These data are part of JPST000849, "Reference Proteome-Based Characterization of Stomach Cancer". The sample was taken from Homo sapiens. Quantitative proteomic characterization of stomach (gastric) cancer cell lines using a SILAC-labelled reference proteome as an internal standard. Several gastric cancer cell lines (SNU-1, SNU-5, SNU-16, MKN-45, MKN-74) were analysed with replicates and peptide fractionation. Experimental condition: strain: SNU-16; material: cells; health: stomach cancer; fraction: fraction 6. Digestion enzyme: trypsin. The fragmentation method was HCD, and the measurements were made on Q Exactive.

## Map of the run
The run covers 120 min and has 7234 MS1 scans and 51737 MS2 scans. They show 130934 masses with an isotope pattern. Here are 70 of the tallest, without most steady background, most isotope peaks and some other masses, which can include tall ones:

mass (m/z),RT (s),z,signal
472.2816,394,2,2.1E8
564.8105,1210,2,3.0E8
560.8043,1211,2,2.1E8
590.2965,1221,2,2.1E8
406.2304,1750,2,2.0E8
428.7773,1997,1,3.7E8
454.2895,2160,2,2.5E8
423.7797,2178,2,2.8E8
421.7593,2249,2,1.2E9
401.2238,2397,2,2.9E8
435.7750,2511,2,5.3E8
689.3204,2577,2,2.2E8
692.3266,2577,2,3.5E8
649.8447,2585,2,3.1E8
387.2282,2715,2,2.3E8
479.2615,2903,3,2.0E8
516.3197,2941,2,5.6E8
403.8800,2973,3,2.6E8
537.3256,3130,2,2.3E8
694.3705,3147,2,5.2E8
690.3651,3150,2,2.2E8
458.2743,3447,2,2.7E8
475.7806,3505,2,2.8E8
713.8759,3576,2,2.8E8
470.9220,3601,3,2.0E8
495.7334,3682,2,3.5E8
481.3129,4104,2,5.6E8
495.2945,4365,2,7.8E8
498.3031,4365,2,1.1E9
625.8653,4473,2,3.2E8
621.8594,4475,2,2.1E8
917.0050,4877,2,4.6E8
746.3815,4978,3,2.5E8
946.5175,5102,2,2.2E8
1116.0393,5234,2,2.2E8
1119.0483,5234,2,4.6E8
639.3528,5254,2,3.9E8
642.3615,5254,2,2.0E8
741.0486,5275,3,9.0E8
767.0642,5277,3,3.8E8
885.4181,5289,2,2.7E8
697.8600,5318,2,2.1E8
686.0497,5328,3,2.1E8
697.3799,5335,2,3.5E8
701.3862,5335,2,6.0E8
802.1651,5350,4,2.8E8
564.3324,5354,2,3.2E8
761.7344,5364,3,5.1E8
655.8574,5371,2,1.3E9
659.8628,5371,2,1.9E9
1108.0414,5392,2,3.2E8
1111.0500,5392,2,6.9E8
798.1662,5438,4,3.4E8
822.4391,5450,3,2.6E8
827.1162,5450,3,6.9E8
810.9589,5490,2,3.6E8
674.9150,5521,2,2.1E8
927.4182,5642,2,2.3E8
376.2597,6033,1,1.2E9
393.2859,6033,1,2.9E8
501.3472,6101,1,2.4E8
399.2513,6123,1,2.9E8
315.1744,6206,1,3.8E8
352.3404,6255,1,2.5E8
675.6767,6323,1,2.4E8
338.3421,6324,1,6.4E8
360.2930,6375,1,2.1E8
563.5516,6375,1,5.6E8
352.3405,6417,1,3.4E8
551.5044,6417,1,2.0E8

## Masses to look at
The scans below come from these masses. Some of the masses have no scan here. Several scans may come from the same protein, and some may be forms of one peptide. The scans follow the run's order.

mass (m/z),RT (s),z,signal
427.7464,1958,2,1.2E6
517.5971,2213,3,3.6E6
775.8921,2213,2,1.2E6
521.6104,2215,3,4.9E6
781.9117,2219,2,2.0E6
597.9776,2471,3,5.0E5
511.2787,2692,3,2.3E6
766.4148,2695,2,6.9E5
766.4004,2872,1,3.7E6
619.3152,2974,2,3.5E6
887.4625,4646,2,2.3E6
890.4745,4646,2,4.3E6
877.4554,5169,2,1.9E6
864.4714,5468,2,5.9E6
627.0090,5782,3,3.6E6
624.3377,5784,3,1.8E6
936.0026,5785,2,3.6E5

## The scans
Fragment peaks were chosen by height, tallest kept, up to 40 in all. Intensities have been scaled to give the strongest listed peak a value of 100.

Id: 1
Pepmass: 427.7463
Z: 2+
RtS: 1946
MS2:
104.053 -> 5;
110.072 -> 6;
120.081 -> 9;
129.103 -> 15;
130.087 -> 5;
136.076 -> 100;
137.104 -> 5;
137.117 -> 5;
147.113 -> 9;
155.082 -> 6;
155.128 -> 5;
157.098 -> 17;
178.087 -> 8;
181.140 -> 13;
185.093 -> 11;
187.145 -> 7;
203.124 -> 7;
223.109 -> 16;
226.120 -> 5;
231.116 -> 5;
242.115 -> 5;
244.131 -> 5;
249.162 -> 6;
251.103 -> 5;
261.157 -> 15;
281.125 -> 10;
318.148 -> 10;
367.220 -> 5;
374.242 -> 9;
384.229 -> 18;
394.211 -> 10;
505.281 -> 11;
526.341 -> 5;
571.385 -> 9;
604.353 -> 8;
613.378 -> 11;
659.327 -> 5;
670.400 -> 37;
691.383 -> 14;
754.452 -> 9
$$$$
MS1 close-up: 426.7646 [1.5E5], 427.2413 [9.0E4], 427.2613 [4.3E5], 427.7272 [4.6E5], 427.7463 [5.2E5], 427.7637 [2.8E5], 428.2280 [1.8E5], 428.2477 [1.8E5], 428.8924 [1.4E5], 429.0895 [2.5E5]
Marked peaks: 181.140 y1 +R(+6); 526.341 y4 +VVF; 613.378 y5 +S; 670.400 y6 +G; 384.229 y7²⁺ +P; 185.093 b2 +SP; 242.115 b3 +G; 157.098 a2; 226.120 internal GSV-H2O; 244.131 internal GSV; 120.081 immonium F
Likeliest peptide: SPGSVVFR(+6)
ID confidence: 99%

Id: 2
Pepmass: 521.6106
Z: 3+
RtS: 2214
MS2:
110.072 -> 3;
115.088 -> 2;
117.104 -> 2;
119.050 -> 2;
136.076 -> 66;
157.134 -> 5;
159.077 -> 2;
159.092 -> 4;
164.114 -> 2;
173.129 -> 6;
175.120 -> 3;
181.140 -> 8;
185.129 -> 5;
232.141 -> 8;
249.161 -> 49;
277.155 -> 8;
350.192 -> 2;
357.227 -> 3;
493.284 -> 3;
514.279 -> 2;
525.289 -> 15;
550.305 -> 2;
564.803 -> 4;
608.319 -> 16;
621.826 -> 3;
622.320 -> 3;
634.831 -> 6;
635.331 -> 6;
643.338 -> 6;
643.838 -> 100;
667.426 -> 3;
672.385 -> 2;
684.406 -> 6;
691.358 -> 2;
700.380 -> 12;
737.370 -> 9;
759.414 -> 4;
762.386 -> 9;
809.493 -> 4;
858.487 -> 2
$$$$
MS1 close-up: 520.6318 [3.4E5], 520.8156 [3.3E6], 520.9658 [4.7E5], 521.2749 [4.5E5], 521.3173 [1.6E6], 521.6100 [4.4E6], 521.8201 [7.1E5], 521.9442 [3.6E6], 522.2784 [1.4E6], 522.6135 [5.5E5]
Marked peaks: 181.140 y1 +R(+6); 525.289 y4 +GTW; 737.370 y6 +PD; 514.279 y8²⁺ +QR(+6); 564.803 y9²⁺ +T; 608.319 y10²⁺ +S; 643.838 y11²⁺ +A; 700.380 y12²⁺ +I; 277.155 b2 +YI; 164.114 y1-NH3; 350.192 y2-NH3; 634.831 y11-H2O²⁺; 249.161 a2; 157.134 internal IA-CO; 159.077 internal AS; 185.129 internal IA; 136.076 immonium Y; 159.092 immonium W; 635.331 y11-H2O²⁺ iso1
Likeliest peptide: YIASTQR(+6)PDGTWR(+6)
ID confidence: 99%

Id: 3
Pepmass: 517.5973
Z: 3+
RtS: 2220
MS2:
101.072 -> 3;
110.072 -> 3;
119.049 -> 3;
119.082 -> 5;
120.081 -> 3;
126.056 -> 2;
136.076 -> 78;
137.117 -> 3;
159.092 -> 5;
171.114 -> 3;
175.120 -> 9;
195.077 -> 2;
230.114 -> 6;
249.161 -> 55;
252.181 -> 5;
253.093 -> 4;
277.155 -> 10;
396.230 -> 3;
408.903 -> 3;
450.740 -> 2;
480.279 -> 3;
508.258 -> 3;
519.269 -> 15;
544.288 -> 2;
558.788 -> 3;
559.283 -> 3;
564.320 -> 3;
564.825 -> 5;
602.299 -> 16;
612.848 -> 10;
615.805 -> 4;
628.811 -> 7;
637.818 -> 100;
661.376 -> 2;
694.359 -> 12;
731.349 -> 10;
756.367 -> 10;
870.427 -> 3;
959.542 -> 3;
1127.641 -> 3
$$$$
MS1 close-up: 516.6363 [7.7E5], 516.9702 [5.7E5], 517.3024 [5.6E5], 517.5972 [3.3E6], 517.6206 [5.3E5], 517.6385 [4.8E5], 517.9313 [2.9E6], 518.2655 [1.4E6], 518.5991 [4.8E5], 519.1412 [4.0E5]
Compared with scan 2, the neutral mass is about 12.04 Da lighter. Recurring here: that scan's b2. Moved by the same mass, divided by the ion's charge: scan 2's y8²⁺ to 508.258, y9²⁺ to 558.788, y10²⁺ to 602.299, y11²⁺ to 637.818, y12²⁺ to 694.359.
Marked peaks: 175.120 y1 +R; 519.269 y4 +GTW; 731.349 y6 +PD; 508.258 y8²⁺ +QR; 558.788 y9²⁺ +T; 602.299 y10²⁺ +S; 637.818 y11²⁺ +A; 694.359 y12²⁺ +I; 277.155 b2 +YI; 870.427 y7-NH3; 628.811 y11-H2O²⁺; 249.161 a2; 230.114 internal TQ; 101.072 immonium Q; 136.076 immonium Y; 159.092 immonium W
Likeliest peptide: YIASTQRPDGTWR
ID confidence: 99%

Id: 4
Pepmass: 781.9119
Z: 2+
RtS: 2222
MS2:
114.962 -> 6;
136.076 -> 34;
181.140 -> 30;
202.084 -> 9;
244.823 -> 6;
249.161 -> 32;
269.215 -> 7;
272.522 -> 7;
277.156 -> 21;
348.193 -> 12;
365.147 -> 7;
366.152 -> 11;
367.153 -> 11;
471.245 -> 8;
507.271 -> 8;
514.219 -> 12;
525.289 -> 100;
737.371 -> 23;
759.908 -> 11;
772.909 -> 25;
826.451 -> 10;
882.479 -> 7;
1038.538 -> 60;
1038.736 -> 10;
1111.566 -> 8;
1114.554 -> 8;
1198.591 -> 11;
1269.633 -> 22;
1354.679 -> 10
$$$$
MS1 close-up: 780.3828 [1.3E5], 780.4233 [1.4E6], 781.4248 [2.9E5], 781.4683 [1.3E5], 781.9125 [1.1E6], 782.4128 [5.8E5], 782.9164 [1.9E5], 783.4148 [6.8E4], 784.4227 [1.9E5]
The same neutral mass as scan 2, in a different charge state and at about the same time. The peaks in common include scan 2's b2, y1, y4 and y6.
Marked peaks: 181.140 y1 +R(+6); 525.289 y4 +GTW; 737.371 y6 +PD; 277.156 b2 +YI; 348.193 b3 +A; 826.451 b7; 1038.538 b9 +PD; 1111.566 y9-NH3; 1269.633 y11-NH3; 249.161 a2; 772.909 precursor-H2O²⁺; 136.076 immonium Y
Likeliest peptide: YIASTQR(+6)PDGTWR(+6)
ID confidence: 90%

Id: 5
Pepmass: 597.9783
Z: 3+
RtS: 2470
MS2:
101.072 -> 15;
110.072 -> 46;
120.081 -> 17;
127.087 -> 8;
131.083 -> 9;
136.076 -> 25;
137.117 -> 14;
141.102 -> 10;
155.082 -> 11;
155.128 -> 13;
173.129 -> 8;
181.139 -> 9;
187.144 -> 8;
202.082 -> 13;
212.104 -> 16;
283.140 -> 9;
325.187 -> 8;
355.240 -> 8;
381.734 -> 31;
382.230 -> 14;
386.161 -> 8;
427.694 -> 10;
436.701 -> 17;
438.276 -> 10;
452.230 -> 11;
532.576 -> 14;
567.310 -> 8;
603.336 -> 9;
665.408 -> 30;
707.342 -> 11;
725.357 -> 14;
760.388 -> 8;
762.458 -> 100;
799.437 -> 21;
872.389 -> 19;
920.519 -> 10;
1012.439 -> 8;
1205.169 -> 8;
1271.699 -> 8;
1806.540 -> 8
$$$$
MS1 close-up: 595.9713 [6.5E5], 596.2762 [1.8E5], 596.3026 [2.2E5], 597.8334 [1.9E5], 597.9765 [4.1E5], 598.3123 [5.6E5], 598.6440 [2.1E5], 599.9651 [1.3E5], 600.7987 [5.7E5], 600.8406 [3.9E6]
Marked peaks: 181.139 y1 +R(+6); 438.276 y4 +SAV; 665.408 y7 +GGL; 762.458 y8 +P; 381.734 y8²⁺; 920.519 y10 +AS; 202.082 b2 +SN; 452.230 b4 +IH; 725.357 b7 +SSV; 872.389 b8 +M(ox); 436.701 b8²⁺; 707.342 b7-H2O; 427.694 b8-H2O²⁺; 1012.439 b10-H2O; 127.087 internal PG-CO; 155.082 internal PG; 212.104 internal PGG; 325.187 internal PGGL; 110.072 immonium H
Likeliest peptide: SNIHSSVM(ox)ASPGGLSAVR(+6)
ID confidence: 90%

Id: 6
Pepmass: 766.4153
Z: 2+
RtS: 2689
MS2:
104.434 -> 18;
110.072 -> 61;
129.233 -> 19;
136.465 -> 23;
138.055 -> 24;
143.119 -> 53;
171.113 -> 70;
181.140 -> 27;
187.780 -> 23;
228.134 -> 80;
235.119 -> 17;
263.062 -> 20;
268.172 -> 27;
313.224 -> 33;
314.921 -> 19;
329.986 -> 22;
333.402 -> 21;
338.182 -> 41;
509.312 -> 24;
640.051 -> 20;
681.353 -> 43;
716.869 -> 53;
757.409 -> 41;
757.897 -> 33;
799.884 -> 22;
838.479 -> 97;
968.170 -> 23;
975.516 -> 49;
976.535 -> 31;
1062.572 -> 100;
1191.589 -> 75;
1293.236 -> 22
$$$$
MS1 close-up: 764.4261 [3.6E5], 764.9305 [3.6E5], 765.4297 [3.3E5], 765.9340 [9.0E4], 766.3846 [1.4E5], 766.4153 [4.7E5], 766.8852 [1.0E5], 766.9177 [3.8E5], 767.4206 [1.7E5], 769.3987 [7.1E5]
Marked peaks: 181.140 y1 +R(+6); 268.172 y2 +S; 509.312 y4 +QI; 838.479 y7 +SEL; 975.516 y8 +H; 1062.572 y9 +S; 1191.589 y10 +E; 681.353 y12²⁺ +GI; 716.869 y13²⁺ +A; 171.113 b2 +VA; 228.134 b3 +G; 143.119 a2; 757.409 precursor-H2O²⁺; 757.897 precursor-NH3²⁺; 110.072 immonium H
Likeliest peptide: VAGIESHSELQISR(+6)
ID confidence: 99%

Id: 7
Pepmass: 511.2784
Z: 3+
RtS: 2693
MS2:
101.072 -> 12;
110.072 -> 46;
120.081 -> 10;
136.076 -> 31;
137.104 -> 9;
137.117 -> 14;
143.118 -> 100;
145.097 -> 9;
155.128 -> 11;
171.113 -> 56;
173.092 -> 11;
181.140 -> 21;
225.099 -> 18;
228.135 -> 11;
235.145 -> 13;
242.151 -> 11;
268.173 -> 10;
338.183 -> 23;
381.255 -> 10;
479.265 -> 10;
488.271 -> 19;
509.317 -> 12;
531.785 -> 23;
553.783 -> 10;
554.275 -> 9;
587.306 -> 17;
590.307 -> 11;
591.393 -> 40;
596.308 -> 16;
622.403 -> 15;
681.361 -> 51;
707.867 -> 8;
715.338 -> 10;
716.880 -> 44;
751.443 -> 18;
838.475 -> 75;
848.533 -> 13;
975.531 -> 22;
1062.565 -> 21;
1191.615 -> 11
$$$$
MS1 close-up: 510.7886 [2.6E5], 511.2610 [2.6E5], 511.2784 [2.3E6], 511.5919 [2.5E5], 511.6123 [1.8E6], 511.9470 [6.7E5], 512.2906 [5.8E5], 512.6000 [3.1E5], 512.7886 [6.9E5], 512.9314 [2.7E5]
The same neutral mass as scan 6, at another charge and at about the same time. Shared peaks include that scan's y2, y4, y7, y8, y9, y10, y12²⁺ and y13²⁺.
Marked peaks: 181.140 y1 +R(+6); 268.173 y2 +S; 381.255 y3 +I; 509.317 y4 +Q; 622.403 y5 +L; 751.443 y6 +E; 838.475 y7 +S; 975.531 y8 +H; 488.271 y8²⁺; 1062.565 y9 +S; 531.785 y9²⁺; 1191.615 y10 +E; 596.308 y10²⁺; 681.361 y12²⁺ +GI; 716.880 y13²⁺ +A; 171.113 b2 +VA; 228.135 b3 +G; 479.265 y8-H2O²⁺; 587.306 y10-H2O²⁺; 707.867 y13-H2O²⁺; 143.118 a2; 225.099 internal SH; 242.151 internal LQ; 101.072 immonium Q; 110.072 immonium H
Likeliest peptide: VAGIESHSELQISR(+6)
ID confidence: 99%

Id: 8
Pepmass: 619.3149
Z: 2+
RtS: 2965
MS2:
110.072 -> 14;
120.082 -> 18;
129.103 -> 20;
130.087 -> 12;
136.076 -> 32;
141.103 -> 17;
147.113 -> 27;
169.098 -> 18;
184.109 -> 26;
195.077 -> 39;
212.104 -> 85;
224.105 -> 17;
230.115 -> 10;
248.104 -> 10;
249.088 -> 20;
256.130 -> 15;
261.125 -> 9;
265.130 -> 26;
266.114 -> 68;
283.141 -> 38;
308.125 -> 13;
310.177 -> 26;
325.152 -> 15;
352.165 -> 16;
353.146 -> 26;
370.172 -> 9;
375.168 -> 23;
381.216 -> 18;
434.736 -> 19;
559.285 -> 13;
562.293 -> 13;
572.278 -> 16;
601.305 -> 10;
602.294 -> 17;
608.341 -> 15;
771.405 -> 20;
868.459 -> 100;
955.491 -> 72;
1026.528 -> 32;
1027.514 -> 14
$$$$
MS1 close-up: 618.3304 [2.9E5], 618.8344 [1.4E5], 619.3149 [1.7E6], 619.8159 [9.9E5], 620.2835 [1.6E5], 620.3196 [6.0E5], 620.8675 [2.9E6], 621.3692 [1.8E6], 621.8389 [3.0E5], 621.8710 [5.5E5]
Marked peaks: 147.113 y1 +K; 310.177 y2 +Y; 381.216 y3 +A; 608.341 y5 +NL; 771.405 y6 +Y; 868.459 y7 +P; 434.736 y7²⁺; 955.491 y8 +S; 1026.528 y9 +A; 562.293 y10²⁺ +P; 212.104 b2 +NP; 283.141 b3 +A; 370.172 b4 +S; 129.103 y1-H2O; 130.087 y1-NH3; 195.077 b2-NH3; 265.130 b3-H2O; 266.114 b3-NH3; 352.165 b4-H2O; 353.146 b4-NH3; 184.109 a2; 141.103 internal PA-CO; 169.098 internal PA; 256.130 internal PAS; 261.125 internal PY; 375.168 internal PYN; 559.285 internal PYNLA; 136.076 immonium Y
Likeliest peptide: NPASPYNLAYK
ID confidence: 99%

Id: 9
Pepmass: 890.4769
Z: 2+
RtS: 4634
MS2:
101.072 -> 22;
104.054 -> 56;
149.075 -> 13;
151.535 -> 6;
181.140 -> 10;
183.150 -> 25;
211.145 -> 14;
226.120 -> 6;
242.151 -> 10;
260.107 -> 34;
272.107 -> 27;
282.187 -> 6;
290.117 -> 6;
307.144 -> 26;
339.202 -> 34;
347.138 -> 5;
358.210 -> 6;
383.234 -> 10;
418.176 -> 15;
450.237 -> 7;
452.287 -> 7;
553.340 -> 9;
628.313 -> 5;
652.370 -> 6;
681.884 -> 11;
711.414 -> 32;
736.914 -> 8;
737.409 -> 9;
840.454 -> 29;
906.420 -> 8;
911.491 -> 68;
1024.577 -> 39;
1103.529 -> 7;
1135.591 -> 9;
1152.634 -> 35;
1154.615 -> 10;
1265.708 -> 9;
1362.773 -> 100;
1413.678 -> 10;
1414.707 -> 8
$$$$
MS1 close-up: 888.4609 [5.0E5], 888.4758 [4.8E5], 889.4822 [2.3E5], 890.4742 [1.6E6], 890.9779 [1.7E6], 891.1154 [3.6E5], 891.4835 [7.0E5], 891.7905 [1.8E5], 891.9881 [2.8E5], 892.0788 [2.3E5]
Marked peaks: 181.140 y1 +R(+6); 282.187 y2 +T; 383.234 y3 +T; 553.340 y5 +GI; 711.414 y7 +GT; 840.454 y8 +E; 911.491 y9 +A; 1024.577 y10 +I; 1152.634 y11 +Q; 1265.708 y12 +I; 1362.773 y13 +P; 681.884 y13²⁺; 290.117 b3 +ASM; 418.176 b4 +Q; 628.313 b6 +PI; 736.914 y14-H2O²⁺; 737.409 y14-NH3²⁺; 272.107 b3-H2O; 183.150 internal PI-CO; 211.145 internal PI; 226.120 internal QP; 242.151 internal IQ; 260.107 internal MQ; 339.202 internal QPI; 347.138 internal SMQ; 452.287 internal PIQI; 652.370 internal PIQIAE; 101.072 immonium Q; 104.054 immonium M
Likeliest peptide: ASMQPIQIAEGTGITTR(+6)
ID confidence: 99%

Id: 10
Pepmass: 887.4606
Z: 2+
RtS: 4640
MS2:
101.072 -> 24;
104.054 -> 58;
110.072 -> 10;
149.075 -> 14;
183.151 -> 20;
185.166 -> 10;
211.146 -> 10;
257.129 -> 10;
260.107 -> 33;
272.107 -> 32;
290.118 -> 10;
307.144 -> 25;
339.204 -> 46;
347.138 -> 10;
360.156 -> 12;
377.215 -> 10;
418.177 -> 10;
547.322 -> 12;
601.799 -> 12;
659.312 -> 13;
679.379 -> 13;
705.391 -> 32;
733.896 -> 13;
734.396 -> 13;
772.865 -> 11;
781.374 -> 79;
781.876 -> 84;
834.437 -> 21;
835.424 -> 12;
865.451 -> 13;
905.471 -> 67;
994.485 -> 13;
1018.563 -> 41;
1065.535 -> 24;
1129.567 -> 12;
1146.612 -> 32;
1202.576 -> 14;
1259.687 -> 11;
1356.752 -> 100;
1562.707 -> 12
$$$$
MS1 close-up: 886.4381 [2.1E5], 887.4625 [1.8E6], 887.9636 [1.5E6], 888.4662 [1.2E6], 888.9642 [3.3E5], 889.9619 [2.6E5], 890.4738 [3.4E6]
Relative to scan 9, the neutral mass is about 6.03 Da lighter. Shared peaks include scan 9's b3 and b4. Moved by the same mass: that scan's y7 to 705.391, y8 to 834.437, y9 to 905.471, y10 to 1018.563, y11 to 1146.612.
Marked peaks: 377.215 y3 +TTR; 547.322 y5 +GI; 705.391 y7 +GT; 834.437 y8 +E; 905.471 y9 +A; 1018.563 y10 +I; 1146.612 y11 +Q; 1356.752 y13 +PI; 290.118 b3 +ASM; 418.177 b4 +Q; 734.396 y14-NH3²⁺; 272.107 b3-H2O; 183.151 internal PI-CO; 211.146 internal PI; 260.107 internal MQ; 339.204 internal QPI; 347.138 internal SMQ; 101.072 immonium Q; 104.054 immonium M
Likeliest peptide: ASMQPIQIAEGTGITTR
ID confidence: 99%

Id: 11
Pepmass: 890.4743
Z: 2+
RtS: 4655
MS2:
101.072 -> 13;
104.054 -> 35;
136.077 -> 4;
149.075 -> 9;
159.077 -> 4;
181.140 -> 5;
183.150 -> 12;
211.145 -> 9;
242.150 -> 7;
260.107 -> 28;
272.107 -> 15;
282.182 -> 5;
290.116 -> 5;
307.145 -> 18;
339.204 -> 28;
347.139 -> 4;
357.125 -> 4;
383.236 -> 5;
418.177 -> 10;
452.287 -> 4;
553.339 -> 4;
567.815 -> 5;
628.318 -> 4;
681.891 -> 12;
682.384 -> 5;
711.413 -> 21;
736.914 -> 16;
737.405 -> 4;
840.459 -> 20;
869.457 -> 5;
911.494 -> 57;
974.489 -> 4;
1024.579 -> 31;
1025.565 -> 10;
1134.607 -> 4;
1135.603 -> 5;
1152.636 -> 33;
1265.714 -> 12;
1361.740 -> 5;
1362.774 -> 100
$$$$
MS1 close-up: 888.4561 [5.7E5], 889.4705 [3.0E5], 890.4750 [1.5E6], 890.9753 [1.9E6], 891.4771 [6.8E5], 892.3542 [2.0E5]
Same precursor as scan 9 and at about the same time. The peaks in common include scan 9's y7, y8, y9, y10, y11, y12, y13 and y13²⁺.
Marked peaks: 181.140 y1 +R(+6); 383.236 y3 +TT; 553.339 y5 +GI; 711.413 y7 +GT; 840.459 y8 +E; 911.494 y9 +A; 1024.579 y10 +I; 1152.636 y11 +Q; 1265.714 y12 +I; 1362.774 y13 +P; 681.891 y13²⁺; 159.077 b2 +AS; 290.116 b3 +M; 418.177 b4 +Q; 628.318 b6 +PI; 869.457 b8 +QI; 1135.603 y11-NH3; 567.815 y11-H2O²⁺; 736.914 y14-H2O²⁺; 737.405 y14-NH3²⁺; 272.107 b3-H2O; 183.150 internal PI-CO; 211.145 internal PI; 242.150 internal IQ; 260.107 internal MQ; 339.204 internal QPI; 347.139 internal SMQ; 452.287 internal PIQI; 101.072 immonium Q; 104.054 immonium M
Likeliest peptide: ASMQPIQIAEGTGITTR(+6)
ID confidence: 99%

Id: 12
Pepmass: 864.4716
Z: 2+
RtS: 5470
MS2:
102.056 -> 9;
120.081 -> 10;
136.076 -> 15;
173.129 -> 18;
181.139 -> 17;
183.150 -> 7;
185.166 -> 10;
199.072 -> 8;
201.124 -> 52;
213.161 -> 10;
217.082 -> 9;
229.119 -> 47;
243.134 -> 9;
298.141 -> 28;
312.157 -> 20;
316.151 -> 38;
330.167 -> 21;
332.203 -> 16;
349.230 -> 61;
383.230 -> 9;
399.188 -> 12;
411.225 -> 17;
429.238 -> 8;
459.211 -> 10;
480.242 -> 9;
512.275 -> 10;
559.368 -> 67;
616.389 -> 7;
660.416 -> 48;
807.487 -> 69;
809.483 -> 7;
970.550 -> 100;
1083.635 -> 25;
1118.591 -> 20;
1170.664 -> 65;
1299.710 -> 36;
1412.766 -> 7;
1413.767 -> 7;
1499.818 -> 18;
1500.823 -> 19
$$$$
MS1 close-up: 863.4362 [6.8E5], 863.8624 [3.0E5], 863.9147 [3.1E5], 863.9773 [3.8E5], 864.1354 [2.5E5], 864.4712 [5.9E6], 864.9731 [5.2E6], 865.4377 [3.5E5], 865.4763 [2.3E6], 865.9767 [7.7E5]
Marked peaks: 181.139 y1 +R(+6); 349.230 y3 +PA; 559.368 y5 +PI; 660.416 y6 +T; 807.487 y7 +F; 970.550 y8 +Y; 1083.635 y9 +L; 1170.664 y10 +S; 1299.710 y11 +E; 1499.818 y13 +SL; 229.119 b2 +VE; 316.151 b3 +S; 429.238 b4 +L; 332.203 y3-NH3; 298.141 b3-H2O; 411.225 b4-H2O; 201.124 a2; 199.072 internal ES-H2O; 217.082 internal ES; 243.134 internal LE; 312.157 internal ESL-H2O; 330.167 internal ESL; 459.211 internal ESLE; 102.056 immonium E; 120.081 immonium F; 136.076 immonium Y; 1500.823 y13 iso1
Likeliest peptide: VESLESLYFTPIPAR(+6)
ID confidence: 99%

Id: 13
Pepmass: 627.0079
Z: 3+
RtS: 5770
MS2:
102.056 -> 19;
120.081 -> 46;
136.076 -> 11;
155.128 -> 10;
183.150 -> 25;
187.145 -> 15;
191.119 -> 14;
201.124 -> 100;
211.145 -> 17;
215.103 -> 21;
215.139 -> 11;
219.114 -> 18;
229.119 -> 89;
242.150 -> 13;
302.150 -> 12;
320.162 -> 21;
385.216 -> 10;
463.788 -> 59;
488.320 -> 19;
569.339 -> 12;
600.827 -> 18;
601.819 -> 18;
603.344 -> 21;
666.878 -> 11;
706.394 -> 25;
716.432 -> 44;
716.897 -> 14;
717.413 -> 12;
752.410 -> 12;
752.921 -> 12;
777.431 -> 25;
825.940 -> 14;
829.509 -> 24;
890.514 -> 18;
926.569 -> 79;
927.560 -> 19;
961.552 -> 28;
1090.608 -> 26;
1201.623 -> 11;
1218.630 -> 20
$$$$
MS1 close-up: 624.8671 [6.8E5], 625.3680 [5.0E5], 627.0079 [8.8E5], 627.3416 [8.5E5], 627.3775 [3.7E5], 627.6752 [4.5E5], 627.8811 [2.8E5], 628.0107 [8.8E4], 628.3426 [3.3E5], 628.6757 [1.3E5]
Marked peaks: 155.128 y1 +K(+8); 385.216 y3 +TE; 569.339 y5 +AL; 706.394 y6 +H; 777.431 y7 +A; 890.514 y8 +L; 961.552 y9 +A; 1090.608 y10 +E; 716.897 y13²⁺ +TLQ; 752.410 y14²⁺ +A; 825.940 y15²⁺ +F; 229.119 b2 +VE; 1201.623 y11-NH3; 600.827 y11-H2O²⁺; 201.124 a2; 187.145 internal TL-CO; 215.139 internal TL; 242.150 internal LQ; 302.150 internal FAT-H2O; 320.162 internal FAT; 102.056 immonium E; 120.081 immonium F
Likeliest peptide: VEFATLQEALAHALTEK(+8)
ID confidence: 99%

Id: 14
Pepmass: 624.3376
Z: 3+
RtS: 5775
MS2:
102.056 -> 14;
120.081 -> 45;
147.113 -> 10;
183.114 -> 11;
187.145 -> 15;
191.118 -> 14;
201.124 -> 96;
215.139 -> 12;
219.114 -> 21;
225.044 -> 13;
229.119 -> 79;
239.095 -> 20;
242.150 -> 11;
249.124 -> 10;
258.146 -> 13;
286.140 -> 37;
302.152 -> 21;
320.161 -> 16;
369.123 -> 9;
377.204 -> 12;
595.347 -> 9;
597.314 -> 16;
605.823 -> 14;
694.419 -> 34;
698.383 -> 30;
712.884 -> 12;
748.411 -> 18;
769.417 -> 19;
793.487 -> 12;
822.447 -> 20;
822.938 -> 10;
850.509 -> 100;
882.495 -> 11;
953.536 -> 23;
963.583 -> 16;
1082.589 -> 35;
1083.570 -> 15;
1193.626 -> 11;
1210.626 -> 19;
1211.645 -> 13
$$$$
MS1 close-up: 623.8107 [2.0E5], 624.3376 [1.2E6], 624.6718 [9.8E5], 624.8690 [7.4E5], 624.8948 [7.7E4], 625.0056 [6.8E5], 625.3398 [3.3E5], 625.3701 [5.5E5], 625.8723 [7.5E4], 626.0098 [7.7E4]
Against scan 13, the neutral mass is about 8.01 Da lighter. The peaks in common include scan 13's b2. Shifted by that mass: that scan's y1 to 147.113, y3 to 377.204, y6 to 698.383, y7 to 769.417, y8 to 882.495.
Marked peaks: 147.113 y1 +K; 377.204 y3 +TE; 698.383 y6 +HAL; 769.417 y7 +A; 882.495 y8 +L; 953.536 y9 +A; 1082.589 y10 +E; 1210.626 y11 +Q; 605.823 y11²⁺; 712.884 y13²⁺ +TL; 748.411 y14²⁺ +A; 229.119 b2 +VE; 258.146 y2-H2O; 1193.626 y11-NH3; 597.314 y11-NH3²⁺; 201.124 a2; 187.145 internal TL-CO; 191.118 internal FA-CO; 215.139 internal TL; 219.114 internal FA; 242.150 internal LQ; 302.152 internal FAT-H2O; 320.161 internal FAT; 102.056 immonium E; 120.081 immonium F
Likeliest peptide: VEFATLQEALAHALTEK
ID confidence: 99%

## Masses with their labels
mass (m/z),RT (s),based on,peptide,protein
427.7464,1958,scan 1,SPGSVVFR(+6),ATP6AP2
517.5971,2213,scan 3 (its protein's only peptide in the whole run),YIASTQRPDGTWR,PYM1 (rests on one peptide)
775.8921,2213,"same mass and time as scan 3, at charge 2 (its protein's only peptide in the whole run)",YIASTQRPDGTWR,PYM1 (rests on one peptide)
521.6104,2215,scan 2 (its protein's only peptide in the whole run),YIASTQR(+6)PDGTWR(+6),PYM1 (rests on one peptide)
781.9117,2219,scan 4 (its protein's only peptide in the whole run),YIASTQR(+6)PDGTWR(+6),PYM1 (rests on one peptide)
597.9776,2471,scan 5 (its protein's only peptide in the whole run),SNIHSSVM(ox)ASPGGLSAVR(+6),ANLN (rests on one peptide)
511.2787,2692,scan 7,VAGIESHSELQISR(+6),NUMA1
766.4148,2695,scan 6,VAGIESHSELQISR(+6),NUMA1
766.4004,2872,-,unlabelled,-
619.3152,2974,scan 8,NPASPYNLAYK,ATP6AP2
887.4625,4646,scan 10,ASMQPIQIAEGTGITTR,NUMA1
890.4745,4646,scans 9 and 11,ASMQPIQIAEGTGITTR(+6),NUMA1
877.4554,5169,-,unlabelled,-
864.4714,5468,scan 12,VESLESLYFTPIPAR(+6),NUMA1
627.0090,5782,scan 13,VEFATLQEALAHALTEK(+8),NUMA1
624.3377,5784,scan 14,VEFATLQEALAHALTEK,NUMA1
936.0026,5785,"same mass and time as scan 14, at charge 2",VEFATLQEALAHALTEK,NUMA1

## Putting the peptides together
- Scans 1 and 8: 2 peptides of Renin receptor (ATP6AP2, O75787). These scans cover residues 24-31 and 288-298 of its 350 residues.
- Scans 6, 7, 9, 10, 11, 12, 13 and 14: 4 peptides of Nuclear mitotic apparatus protein 1 (NUMA1, Q14980). These scans cover residues 856-869, 1043-1059, 1767-1781 and 1968-1984 of its 2115 residues.